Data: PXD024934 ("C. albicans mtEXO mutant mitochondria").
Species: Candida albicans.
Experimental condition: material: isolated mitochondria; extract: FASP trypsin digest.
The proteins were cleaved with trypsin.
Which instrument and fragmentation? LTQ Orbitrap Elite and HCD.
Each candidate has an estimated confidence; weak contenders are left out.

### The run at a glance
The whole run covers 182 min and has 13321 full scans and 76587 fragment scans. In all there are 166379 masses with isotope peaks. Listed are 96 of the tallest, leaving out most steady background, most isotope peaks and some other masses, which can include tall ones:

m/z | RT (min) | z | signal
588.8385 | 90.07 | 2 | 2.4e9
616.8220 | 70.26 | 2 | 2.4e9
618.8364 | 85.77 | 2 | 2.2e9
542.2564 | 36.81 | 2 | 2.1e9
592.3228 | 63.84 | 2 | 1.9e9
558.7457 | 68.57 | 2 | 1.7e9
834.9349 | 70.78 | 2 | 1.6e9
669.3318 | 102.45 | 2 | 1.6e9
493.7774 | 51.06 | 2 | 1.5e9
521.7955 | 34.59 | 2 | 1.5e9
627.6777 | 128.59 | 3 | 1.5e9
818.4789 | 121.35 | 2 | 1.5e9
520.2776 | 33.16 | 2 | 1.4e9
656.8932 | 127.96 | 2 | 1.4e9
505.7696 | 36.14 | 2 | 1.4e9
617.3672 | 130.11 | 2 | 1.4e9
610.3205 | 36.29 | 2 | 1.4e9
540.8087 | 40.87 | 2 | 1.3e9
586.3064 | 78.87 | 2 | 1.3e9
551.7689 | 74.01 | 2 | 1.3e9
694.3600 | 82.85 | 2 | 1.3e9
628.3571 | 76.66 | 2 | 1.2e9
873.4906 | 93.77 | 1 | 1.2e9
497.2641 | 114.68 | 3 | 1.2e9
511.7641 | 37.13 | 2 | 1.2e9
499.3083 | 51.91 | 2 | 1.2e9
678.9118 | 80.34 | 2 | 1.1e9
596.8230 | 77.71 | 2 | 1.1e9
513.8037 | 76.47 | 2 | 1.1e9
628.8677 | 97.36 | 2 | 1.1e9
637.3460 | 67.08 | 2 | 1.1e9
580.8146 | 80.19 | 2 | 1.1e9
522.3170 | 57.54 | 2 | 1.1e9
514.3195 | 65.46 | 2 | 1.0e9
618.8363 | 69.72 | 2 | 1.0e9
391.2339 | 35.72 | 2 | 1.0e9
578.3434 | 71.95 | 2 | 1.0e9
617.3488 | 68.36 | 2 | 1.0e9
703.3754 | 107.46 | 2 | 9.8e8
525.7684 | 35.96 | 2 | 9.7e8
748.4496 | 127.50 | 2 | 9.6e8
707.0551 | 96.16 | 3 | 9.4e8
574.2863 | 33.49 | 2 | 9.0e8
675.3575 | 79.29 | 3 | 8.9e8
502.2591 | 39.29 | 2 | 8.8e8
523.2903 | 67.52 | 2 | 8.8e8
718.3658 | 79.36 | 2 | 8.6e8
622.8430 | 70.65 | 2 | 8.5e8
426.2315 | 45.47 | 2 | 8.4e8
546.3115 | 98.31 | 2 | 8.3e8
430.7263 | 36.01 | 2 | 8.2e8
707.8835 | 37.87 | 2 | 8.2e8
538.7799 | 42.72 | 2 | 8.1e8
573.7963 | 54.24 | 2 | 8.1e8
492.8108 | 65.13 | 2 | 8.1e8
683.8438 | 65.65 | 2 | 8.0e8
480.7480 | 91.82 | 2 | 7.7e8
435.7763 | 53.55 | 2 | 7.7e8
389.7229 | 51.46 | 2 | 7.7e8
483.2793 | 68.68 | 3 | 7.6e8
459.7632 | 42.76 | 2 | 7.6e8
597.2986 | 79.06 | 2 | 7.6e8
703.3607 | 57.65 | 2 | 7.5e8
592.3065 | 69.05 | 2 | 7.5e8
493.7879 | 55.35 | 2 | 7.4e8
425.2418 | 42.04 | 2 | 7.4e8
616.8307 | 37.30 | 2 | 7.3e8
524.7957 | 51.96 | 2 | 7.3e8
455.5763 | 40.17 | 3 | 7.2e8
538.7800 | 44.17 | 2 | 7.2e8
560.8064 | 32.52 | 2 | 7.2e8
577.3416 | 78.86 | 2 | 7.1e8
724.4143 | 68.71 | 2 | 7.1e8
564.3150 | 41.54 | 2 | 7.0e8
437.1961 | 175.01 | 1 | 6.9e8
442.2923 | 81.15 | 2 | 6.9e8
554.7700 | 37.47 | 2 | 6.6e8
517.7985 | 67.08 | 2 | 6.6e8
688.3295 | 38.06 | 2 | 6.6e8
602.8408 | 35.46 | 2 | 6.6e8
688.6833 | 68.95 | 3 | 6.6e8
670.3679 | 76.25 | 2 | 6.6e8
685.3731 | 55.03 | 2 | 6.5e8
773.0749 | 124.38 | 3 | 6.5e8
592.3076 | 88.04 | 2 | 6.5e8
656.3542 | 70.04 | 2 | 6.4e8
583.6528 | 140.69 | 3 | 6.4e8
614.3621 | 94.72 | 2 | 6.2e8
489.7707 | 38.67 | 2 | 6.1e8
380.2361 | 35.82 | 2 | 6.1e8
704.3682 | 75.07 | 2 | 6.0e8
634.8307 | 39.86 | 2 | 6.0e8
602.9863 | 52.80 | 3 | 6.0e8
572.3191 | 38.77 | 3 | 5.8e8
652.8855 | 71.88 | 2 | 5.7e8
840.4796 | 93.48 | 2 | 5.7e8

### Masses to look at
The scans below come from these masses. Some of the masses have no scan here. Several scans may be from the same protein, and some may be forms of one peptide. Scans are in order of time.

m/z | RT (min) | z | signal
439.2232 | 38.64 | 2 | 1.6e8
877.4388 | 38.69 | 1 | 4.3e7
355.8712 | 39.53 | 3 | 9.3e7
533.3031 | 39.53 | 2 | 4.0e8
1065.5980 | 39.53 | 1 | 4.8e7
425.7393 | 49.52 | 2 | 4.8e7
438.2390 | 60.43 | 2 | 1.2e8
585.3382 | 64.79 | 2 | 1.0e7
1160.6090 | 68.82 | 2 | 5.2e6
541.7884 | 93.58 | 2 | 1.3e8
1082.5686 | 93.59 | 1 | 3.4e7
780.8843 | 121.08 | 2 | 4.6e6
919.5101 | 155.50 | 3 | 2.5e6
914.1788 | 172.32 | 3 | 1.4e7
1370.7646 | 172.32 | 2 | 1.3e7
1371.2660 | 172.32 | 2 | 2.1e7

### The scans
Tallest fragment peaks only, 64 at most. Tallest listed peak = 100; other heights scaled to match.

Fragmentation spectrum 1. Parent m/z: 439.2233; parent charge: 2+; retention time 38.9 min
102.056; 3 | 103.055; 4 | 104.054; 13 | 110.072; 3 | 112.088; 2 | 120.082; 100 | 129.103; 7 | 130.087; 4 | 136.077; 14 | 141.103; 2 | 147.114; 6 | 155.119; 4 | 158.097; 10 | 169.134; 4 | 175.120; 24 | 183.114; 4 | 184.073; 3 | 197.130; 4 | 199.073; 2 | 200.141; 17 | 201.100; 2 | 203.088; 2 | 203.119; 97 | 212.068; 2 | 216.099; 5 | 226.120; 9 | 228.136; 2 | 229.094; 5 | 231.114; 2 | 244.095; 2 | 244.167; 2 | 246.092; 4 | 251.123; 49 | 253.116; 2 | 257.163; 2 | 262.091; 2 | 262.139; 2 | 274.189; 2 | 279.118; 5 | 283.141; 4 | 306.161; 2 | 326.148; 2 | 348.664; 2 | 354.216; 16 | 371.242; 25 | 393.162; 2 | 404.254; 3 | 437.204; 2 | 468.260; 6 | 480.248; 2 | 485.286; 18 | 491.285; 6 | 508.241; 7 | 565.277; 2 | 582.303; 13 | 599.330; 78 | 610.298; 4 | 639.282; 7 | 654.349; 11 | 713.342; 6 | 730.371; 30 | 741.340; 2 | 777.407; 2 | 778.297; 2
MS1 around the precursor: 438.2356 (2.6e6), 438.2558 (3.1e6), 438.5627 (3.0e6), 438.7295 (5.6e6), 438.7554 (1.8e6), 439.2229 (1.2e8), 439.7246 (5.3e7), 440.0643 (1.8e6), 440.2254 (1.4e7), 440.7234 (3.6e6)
Candidate: FMNNPVR (very strong, 99%)
Interpreted peaks: 104.054 = imm. M | 112.088 = imm. R-NH3 | 120.082 = imm. F | 169.134 = int PV-CO | 175.120 = y1 | 197.130 = int PV | 201.100 = int NN-CO | 229.094 = int NN | 246.092 = int MN | 251.123 = a2 | 257.163 = y2-NH3 | 274.189 = y2 | 279.118 = b2 | 326.148 = int NNP | 354.216 = y3-NH3 | 371.242 = y3 | 393.162 = b3 | 468.260 = y4-NH3 | 485.286 = y4 | 582.303 = y5-NH3 | 599.330 = y5 | 713.342 = y6-NH3 | 730.371 = y6

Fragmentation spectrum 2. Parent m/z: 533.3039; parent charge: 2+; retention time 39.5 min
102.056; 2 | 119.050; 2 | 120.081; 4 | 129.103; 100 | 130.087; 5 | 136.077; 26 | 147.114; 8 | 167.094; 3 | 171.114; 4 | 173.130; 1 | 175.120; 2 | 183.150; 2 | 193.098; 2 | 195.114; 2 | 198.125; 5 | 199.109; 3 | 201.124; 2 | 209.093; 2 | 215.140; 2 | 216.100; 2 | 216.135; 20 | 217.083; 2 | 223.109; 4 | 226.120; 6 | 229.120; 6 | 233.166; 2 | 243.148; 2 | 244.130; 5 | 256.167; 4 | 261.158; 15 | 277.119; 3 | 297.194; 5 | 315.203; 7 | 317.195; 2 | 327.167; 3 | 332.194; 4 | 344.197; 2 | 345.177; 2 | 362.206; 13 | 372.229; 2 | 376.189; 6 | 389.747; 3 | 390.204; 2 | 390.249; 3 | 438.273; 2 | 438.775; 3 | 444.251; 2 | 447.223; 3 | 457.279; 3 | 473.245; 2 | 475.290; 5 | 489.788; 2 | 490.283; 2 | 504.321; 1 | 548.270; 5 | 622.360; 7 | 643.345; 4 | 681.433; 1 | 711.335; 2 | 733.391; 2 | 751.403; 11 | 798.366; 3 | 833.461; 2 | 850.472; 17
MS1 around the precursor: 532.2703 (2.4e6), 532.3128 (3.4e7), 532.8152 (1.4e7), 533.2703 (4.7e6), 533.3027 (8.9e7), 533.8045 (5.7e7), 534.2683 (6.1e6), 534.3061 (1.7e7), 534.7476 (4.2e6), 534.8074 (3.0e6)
Candidate: SKVEFLTNK (very strong, 99%)
Interpreted peaks: 102.056 = imm. E | 120.081 = imm. F | 129.103 = y1-H2O | 130.087 = y1-NH3 | 147.114 = y1 | 198.125 = b2-H2O | 199.109 = b2-NH3 | 216.135 = b2 | 243.148 = y2-H2O | 244.130 = y2-NH3 | 261.158 = y2 | 297.194 = b3-H2O | 315.203 = b3 | 344.197 = y3-H2O | 345.177 = y3-NH3 | 362.206 = y3 | 376.189 = int VEF | 390.204 = int EFL | 444.251 = b4 | 457.279 = y4-H2O | 475.290 = y4 | 489.788 = y8++ | 622.360 = y5 | 733.391 = y6-H2O | 751.403 = y6 | 850.472 = y7

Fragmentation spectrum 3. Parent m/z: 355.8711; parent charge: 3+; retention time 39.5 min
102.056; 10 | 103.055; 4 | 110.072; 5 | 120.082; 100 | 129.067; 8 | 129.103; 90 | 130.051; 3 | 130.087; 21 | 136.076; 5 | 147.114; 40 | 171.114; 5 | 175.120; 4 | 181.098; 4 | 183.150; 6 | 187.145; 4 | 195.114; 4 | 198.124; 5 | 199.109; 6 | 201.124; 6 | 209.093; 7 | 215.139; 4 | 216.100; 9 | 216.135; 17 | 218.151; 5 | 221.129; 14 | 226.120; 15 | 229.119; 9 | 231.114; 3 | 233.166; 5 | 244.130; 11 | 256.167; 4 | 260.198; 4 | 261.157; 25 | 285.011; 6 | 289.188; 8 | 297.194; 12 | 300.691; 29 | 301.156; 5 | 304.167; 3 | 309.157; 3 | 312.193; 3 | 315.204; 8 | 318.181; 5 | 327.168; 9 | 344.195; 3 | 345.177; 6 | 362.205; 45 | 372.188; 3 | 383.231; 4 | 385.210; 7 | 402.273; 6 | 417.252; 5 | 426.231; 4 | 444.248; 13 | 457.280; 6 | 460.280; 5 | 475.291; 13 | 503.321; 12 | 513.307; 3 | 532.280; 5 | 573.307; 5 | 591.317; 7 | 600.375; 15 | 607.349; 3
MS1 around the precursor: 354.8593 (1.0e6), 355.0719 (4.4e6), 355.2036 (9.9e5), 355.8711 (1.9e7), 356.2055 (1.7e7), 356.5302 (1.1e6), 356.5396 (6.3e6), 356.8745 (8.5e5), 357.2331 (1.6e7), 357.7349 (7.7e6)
The same neutral mass as scan 2, at another charge and at about the same time. The peaks in common include scan 2's b2, b3, b4, y1, y2, y3 and y4.
Candidate: SKVEFLTNK (very strong, 99%)
Interpreted peaks: 102.056 = imm. E | 120.082 = imm. F | 129.103 = y1-H2O | 130.087 = y1-NH3 | 147.114 = y1 | 187.145 = int LT-CO | 198.124 = b2-H2O | 199.109 = b2-NH3 | 201.124 = int VE-CO | 215.139 = int LT | 216.100 = int TN | 216.135 = b2 | 229.119 = int VE | 244.130 = y2-NH3 | 261.157 = y2 | 297.194 = b3-H2O | 315.204 = b3 | 344.195 = y3-H2O | 345.177 = y3-NH3 | 362.205 = y3 | 444.248 = b4 | 457.280 = y4-H2O | 475.291 = y4 | 573.307 = b5-H2O | 591.317 = b5

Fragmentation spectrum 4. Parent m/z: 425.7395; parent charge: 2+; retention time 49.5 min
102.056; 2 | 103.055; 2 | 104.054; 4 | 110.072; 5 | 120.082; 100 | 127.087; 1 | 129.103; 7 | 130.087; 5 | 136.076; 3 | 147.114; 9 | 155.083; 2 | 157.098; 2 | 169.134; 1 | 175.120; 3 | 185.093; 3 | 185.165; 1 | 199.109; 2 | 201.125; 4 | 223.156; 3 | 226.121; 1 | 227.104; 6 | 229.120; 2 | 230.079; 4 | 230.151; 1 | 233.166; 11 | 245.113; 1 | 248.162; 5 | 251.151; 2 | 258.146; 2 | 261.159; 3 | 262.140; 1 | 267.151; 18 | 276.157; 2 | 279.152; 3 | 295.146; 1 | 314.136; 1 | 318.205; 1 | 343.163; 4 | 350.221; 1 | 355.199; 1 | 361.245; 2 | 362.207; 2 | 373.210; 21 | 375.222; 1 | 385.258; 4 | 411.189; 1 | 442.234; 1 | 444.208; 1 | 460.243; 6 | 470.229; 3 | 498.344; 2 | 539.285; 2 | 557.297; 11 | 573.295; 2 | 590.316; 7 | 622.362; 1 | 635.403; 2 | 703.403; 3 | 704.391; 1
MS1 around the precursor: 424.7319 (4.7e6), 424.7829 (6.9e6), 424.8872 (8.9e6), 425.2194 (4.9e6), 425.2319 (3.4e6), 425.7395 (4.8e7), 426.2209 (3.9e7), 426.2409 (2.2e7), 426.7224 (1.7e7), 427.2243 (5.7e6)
Candidate: VEFLTNK (weak, 40%); alternatively FINDLTK (very weak, 25%)
The fragments do not clearly separate these candidates.
Interpreted peaks, taking the likeliest candidate: 102.056 = imm. E | 120.082 = imm. F | 129.103 = y1-H2O | 130.087 = y1-NH3 | 147.114 = y1 | 201.125 = a2 | 229.120 = b2 | 261.159 = y2 | 362.207 = y3 | 590.316 = b5 | 622.362 = y5

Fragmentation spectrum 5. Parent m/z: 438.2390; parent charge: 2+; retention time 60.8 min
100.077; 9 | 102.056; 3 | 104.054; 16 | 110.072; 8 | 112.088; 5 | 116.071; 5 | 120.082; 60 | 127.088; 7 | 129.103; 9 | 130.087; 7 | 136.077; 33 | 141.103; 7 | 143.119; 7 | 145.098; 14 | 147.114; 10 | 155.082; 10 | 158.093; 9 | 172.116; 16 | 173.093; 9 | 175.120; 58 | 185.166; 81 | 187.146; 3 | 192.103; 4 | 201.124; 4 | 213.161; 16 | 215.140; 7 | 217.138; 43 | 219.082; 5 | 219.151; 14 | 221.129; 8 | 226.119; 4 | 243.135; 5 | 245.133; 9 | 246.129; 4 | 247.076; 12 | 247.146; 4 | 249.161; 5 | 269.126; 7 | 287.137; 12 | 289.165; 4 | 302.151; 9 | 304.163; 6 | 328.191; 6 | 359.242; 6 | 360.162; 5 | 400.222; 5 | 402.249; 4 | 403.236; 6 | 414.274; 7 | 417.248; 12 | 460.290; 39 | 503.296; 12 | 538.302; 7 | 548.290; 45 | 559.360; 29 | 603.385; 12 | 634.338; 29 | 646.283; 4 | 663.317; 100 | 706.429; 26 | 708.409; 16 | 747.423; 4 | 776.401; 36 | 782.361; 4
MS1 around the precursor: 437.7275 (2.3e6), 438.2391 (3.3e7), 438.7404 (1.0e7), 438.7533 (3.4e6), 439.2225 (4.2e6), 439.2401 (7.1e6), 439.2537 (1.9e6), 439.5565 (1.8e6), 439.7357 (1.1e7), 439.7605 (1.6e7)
Candidate: VLDMIER (very strong, 99%)
Interpreted peaks: 102.056 = imm. E | 104.054 = imm. M | 112.088 = imm. R-NH3 | 158.093 = y1-NH3 | 175.120 = y1 | 185.166 = a2 | 213.161 = b2 | 215.140 = int IE-CO | 217.138 = int MI-CO | 219.082 = int DM-CO | 243.135 = int IE | 245.133 = int MI | 247.076 = int DM | 287.137 = y2-NH3 | 304.163 = y2 | 328.191 = b3 | 360.162 = int LDM | 400.222 = y3-NH3 | 417.248 = y3 | 548.290 = y4 | 663.317 = y5 | 776.401 = y6

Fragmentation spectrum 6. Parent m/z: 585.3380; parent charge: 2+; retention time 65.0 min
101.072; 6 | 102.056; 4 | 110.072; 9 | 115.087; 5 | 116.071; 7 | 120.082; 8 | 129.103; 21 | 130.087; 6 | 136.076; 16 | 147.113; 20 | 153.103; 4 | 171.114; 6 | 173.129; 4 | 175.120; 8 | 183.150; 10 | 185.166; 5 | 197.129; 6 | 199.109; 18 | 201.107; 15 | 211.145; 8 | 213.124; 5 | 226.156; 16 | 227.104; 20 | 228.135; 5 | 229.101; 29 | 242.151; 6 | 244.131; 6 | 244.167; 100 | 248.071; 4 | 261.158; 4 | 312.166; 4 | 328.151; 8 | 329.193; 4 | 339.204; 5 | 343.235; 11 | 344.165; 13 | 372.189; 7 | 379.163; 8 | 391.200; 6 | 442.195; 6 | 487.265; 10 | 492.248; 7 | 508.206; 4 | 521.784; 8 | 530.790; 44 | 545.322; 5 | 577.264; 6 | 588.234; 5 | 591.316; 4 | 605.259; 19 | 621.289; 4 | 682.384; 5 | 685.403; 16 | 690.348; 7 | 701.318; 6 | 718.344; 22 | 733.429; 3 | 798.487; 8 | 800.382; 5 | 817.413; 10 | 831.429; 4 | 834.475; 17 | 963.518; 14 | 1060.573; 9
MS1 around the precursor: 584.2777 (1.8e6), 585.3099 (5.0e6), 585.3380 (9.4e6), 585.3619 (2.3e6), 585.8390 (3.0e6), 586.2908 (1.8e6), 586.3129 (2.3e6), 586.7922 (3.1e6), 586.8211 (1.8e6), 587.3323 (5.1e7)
Candidate: SGVQIVVGTPGR (strong, 90%)
Interpreted peaks: 101.072 = imm. Q | 175.120 = y1 | 244.131 = b3 | 312.166 = y3-NH3 | 329.193 = y3 | 372.189 = b4 | 487.265 = y5 | 685.403 = y7 | 798.487 = y8

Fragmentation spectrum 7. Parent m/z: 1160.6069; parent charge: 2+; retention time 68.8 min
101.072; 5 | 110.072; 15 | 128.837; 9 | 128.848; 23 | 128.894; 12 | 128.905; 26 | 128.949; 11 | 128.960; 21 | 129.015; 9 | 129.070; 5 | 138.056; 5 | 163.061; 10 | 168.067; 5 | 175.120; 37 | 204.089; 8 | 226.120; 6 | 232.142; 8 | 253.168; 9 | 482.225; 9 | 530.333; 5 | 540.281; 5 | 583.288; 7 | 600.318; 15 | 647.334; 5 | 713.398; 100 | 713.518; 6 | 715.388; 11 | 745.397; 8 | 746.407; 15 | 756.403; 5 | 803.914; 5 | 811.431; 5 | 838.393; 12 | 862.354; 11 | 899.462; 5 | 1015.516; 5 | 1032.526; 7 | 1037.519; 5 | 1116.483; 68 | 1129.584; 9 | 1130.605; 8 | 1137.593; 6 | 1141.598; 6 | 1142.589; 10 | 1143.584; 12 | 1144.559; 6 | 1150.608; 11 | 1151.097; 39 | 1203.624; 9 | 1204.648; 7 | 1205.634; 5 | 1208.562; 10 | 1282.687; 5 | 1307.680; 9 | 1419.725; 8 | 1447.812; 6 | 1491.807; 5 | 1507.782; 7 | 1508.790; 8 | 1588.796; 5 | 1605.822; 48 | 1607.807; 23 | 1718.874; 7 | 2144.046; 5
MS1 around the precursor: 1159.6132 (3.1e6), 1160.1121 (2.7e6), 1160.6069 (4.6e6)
Candidate: LREQHFTVSAIHADLPQAER at M+2 (moderate, 80%)
Interpreted peaks: 101.072 = imm. Q | 110.072 = imm. H | 175.120 = y1 | 226.120 = int PQ | 253.168 = b2-NH3 | 583.288 = y5-NH3 | 600.318 = y5 | 647.334 = b5-NH3 | 713.398 = y6 | 745.397 = y14-H2O++ | 811.431 = b6 | 899.462 = y8 | 1150.608 = precursor-H2O++ | 1151.097 = precursor-NH3++ | 1203.624 = y11-NH3 | 1282.687 = b11 | 1307.680 = y12 | 1419.725 = b12 | 1507.782 = y14 | 1508.790 = y14 M+1 | 1588.796 = b14-NH3 | 1605.822 = b14 | 1718.874 = b15 | 2144.046 = b19

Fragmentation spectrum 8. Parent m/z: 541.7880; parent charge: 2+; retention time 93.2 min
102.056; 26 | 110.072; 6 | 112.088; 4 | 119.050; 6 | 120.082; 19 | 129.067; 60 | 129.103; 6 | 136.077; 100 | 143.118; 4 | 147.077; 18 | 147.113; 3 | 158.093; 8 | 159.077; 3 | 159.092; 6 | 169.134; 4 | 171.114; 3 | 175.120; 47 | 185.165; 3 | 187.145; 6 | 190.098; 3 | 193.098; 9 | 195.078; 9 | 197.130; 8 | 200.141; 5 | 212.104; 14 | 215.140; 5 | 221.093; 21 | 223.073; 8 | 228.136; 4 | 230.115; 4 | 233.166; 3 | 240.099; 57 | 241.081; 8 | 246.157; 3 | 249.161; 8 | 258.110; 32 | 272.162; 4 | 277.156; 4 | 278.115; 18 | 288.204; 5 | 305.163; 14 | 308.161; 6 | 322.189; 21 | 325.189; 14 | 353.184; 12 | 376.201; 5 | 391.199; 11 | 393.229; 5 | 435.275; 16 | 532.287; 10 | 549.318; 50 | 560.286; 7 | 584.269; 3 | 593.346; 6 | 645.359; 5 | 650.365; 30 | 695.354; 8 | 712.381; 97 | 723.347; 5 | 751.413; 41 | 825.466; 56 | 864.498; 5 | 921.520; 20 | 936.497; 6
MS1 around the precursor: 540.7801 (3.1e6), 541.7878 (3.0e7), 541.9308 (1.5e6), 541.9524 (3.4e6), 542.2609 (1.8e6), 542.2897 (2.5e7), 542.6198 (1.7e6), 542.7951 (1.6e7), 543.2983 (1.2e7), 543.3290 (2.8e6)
Candidate: EQIYNIFR (very strong, 99%)
Interpreted peaks: 102.056 = a1 | 112.088 = imm. R-NH3 | 120.082 = imm. F | 136.077 = imm. Y | 158.093 = y1-NH3 | 175.120 = y1 | 200.141 = int NI-CO | 228.136 = int NI | 230.115 = a2 | 240.099 = b2-H2O | 241.081 = b2-NH3 | 249.161 = int IY-CO | 258.110 = b2 | 277.156 = int IY | 278.115 = int YN | 305.163 = y2-NH3 | 322.189 = y2 | 353.184 = b3-H2O | 391.199 = int IYN | 435.275 = y3 | 532.287 = y4-NH3 | 549.318 = y4 | 695.354 = y5-NH3 | 712.381 = y5 | 825.466 = y6 | 936.497 = y7-NH3

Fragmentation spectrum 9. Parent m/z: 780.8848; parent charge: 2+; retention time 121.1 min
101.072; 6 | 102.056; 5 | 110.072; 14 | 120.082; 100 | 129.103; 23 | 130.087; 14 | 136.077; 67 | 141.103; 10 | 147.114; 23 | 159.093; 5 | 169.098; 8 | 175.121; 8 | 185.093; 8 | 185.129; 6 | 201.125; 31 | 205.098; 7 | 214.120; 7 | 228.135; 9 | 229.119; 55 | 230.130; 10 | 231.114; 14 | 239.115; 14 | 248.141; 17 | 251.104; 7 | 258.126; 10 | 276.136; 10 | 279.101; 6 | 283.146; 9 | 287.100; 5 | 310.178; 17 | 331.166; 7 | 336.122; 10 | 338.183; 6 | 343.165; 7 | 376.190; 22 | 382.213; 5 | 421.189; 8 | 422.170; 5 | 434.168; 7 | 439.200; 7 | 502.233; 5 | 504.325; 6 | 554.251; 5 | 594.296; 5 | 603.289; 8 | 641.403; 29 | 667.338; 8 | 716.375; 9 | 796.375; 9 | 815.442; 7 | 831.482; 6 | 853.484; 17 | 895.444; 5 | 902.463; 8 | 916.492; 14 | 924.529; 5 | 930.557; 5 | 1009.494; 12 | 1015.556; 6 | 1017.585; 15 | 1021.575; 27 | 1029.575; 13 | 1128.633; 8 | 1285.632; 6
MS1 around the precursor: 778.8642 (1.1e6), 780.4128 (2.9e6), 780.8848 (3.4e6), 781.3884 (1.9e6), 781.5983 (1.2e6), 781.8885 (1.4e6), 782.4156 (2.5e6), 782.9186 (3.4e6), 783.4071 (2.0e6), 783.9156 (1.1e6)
Candidate: QFYINVELEDYK (very strong, 99%)
Interpreted peaks: 101.072 = a1 | 102.056 = imm. E | 120.082 = imm. F | 129.103 = y1-H2O | 130.087 = y1-NH3 | 136.077 = imm. Y | 147.114 = y1 | 248.141 = a2 | 258.126 = b2-H2O | 276.136 = b2 | 310.178 = y2 | 343.165 = int NVE | 421.189 = b3-H2O | 422.170 = b3-NH3 | 439.200 = b3 | 554.251 = y4 | 667.338 = y5 | 796.375 = y6 | 895.444 = y7 | 1009.494 = y8 | 1285.632 = y10

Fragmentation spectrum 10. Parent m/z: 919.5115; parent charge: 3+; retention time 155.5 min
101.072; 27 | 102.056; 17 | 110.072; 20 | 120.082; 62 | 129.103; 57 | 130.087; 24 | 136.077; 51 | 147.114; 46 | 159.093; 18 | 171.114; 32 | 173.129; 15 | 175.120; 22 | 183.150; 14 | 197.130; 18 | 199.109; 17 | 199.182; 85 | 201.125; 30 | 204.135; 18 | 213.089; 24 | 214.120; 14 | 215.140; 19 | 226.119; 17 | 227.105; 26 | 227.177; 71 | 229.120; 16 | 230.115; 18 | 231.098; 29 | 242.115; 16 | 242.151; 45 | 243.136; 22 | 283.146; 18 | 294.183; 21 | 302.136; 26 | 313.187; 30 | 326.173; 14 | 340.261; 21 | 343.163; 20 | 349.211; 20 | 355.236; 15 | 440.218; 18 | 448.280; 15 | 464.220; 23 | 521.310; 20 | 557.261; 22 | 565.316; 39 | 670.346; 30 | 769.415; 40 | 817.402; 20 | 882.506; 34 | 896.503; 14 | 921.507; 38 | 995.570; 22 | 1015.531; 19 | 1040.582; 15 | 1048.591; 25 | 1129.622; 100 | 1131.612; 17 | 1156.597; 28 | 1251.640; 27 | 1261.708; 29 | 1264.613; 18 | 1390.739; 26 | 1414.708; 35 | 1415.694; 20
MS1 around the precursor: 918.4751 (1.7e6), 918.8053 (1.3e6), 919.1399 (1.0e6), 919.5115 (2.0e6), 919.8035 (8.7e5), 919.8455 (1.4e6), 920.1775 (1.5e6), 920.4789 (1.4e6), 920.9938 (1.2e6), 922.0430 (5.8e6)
Candidate: LLPETTQIVLLSATM(ox)PQDVLEVTTK (strong, 90%)
Interpreted peaks: 101.072 = imm. Q | 102.056 = imm. E | 129.103 = y1-H2O | 130.087 = y1-NH3 | 147.114 = y1 | 199.182 = a2 | 227.177 = b2 | 343.163 = int QDV | 349.211 = y3 | 440.218 = int PQDV | 448.280 = y4 | 557.261 = int PETTQ | 565.316 = y10++ | 670.346 = int PETTQI | 896.503 = b8 | 995.570 = b9 | 1015.531 = y9-NH3 | 1129.622 = y10

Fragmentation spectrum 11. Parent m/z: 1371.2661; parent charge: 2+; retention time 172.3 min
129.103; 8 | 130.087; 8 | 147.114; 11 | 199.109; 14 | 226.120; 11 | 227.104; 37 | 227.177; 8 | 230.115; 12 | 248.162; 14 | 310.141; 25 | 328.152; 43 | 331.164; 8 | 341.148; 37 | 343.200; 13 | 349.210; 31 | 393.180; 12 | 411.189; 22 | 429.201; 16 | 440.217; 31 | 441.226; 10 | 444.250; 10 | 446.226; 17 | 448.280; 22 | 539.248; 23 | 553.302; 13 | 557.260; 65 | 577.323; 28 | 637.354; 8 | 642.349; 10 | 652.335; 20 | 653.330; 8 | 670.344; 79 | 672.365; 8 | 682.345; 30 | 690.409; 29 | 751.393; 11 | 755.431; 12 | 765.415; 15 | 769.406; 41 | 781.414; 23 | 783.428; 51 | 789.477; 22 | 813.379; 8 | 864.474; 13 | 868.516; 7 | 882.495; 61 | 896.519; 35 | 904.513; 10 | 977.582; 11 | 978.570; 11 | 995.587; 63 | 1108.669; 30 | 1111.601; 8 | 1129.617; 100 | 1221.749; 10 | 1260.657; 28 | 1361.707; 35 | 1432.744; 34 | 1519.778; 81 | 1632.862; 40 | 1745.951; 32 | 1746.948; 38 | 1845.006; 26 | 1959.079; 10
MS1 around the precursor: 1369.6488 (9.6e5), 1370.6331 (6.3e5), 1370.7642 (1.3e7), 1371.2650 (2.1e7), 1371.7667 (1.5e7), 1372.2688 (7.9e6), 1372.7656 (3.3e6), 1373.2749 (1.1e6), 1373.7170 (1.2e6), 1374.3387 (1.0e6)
Candidate: LLPETTQIVLLSATMPQDVLEVTTK at M+1 (very strong, 99%)
Interpreted peaks: 129.103 = y1-H2O | 130.087 = y1-NH3 | 147.114 = y1 | 199.109 = int PE-CO | 226.120 = int PQ | 227.104 = int PE | 227.177 = b2 | 230.115 = int TQ | 248.162 = y2 | 310.141 = int PET-H2O | 328.152 = int PET | 331.164 = int TTQ | 341.148 = int PQD | 343.200 = int TQI | 349.210 = y3 | 429.201 = int PETT | 440.217 = int PQDV | 444.250 = int TTQI | 448.280 = y4 | 553.302 = int PQDVL | 557.260 = int PETTQ | 577.323 = y5 | 637.354 = b6-H2O | 670.344 = int PETTQI | 682.345 = int PQDVLE | 690.409 = y6 | 751.393 = y14-H2O++ | 755.431 = a7 | 765.415 = b7-H2O | 783.428 = b7 | 789.477 = y7 | 864.474 = y16-H2O++ | 868.516 = a8 | 896.519 = b8 | 904.513 = y8 | 977.582 = b9-H2O | 995.587 = b9 | 1108.669 = b10 | 1111.601 = y10-H2O | 1129.617 = y10 | 1221.749 = b11 | 1260.657 = y11 | 1361.707 = y12 | 1432.744 = y13 | 1519.778 = y14 | 1632.862 = y15 | 1745.951 = y16 | 1746.948 = y16 M+1 | 1845.006 = y17

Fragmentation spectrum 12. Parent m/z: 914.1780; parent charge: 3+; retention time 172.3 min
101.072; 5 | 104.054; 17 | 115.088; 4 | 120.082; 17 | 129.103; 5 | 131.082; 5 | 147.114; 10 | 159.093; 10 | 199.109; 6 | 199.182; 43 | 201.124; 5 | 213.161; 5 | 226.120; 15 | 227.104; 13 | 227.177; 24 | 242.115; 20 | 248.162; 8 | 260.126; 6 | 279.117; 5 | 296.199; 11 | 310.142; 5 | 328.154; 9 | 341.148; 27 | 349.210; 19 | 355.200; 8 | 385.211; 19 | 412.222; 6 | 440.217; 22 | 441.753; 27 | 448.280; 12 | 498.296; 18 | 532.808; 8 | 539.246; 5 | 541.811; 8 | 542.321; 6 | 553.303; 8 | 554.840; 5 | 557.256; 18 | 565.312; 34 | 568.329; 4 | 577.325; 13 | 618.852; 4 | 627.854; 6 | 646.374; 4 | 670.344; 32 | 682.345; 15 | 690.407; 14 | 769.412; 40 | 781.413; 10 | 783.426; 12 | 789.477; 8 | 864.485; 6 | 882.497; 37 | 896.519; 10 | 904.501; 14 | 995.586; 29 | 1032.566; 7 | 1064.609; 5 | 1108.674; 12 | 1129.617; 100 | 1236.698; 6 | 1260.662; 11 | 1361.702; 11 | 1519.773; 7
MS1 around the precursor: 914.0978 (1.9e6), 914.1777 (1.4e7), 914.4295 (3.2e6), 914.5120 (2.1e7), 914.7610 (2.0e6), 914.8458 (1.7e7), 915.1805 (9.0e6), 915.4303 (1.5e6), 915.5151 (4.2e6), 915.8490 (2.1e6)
Against scan 10, this peptide measures about 16.00 Da lighter. Shared peaks include that scan's b2, b8, b9, y1, y3, y4, y10 and y10++.
Candidate: LLPETTQIVLLSATMPQDVLEVTTK (very strong, 99%)
Interpreted peaks: 101.072 = imm. Q | 104.054 = imm. M | 129.103 = y1-H2O | 147.114 = y1 | 199.109 = int PE-CO | 199.182 = a2 | 201.124 = int LS | 213.161 = int IV | 226.120 = int PQ | 227.104 = int PE | 227.177 = b2 | 242.115 = int SAT-H2O | 248.162 = y2 | 260.126 = int SAT | 310.142 = int PET-H2O | 328.154 = int PET | 341.148 = int PQD | 349.210 = y3 | 440.217 = int PQDV | 448.280 = y4 | 553.303 = int PQDVL | 557.256 = int PETTQ | 565.312 = y10++ | 577.325 = y5 | 670.344 = int PETTQI | 682.345 = int PQDVLE | 690.407 = y6 | 783.426 = b7 | 789.477 = y7 | 896.519 = b8 | 904.501 = y8 | 995.586 = b9 | 1032.566 = y9 | 1108.674 = b10 | 1129.617 = y10 | 1260.662 = y11 | 1361.702 = y12 | 1519.773 = y14

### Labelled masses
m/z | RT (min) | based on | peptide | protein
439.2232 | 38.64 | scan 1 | FMNNPVR | TIF1
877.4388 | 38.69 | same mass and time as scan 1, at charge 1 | FMNNPVR | TIF1
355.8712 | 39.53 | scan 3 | SKVEFLTNK | TIF1
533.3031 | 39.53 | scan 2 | SKVEFLTNK | TIF1
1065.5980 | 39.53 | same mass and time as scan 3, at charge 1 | SKVEFLTNK | TIF1
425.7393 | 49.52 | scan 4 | VEFLTNK (only a guess) | TIF1, if the peptide is right
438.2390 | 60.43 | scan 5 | VLDMIER | TIF1
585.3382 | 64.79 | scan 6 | SGVQIVVGTPGR | TIF1
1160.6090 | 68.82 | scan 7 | LREQHFTVSAIHADLPQAER at M+2 (uncertain) | TIF1, if the peptide is right
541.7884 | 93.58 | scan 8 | EQIYNIFR | TIF1
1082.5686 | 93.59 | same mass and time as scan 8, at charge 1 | EQIYNIFR | TIF1
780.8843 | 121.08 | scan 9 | QFYINVELEDYK | TIF1
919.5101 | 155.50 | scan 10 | LLPETTQIVLLSATM(ox)PQDVLEVTTK | TIF1
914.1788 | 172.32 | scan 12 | LLPETTQIVLLSATMPQDVLEVTTK | TIF1
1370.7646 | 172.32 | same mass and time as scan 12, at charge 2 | LLPETTQIVLLSATMPQDVLEVTTK | TIF1
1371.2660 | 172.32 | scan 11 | LLPETTQIVLLSATMPQDVLEVTTK at M+1 | TIF1

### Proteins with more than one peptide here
- Scans 1, 2, 3, 5, 6, 8, 9, 10, 11 and 12: 7 peptides of ATP-dependent RNA helicase eIF4A (TIF1, P87206). These scans cover residues 140-158, 184-223, 238-249 and 273-281 of its 397 residues. Scans 4 and 7 may belong here too.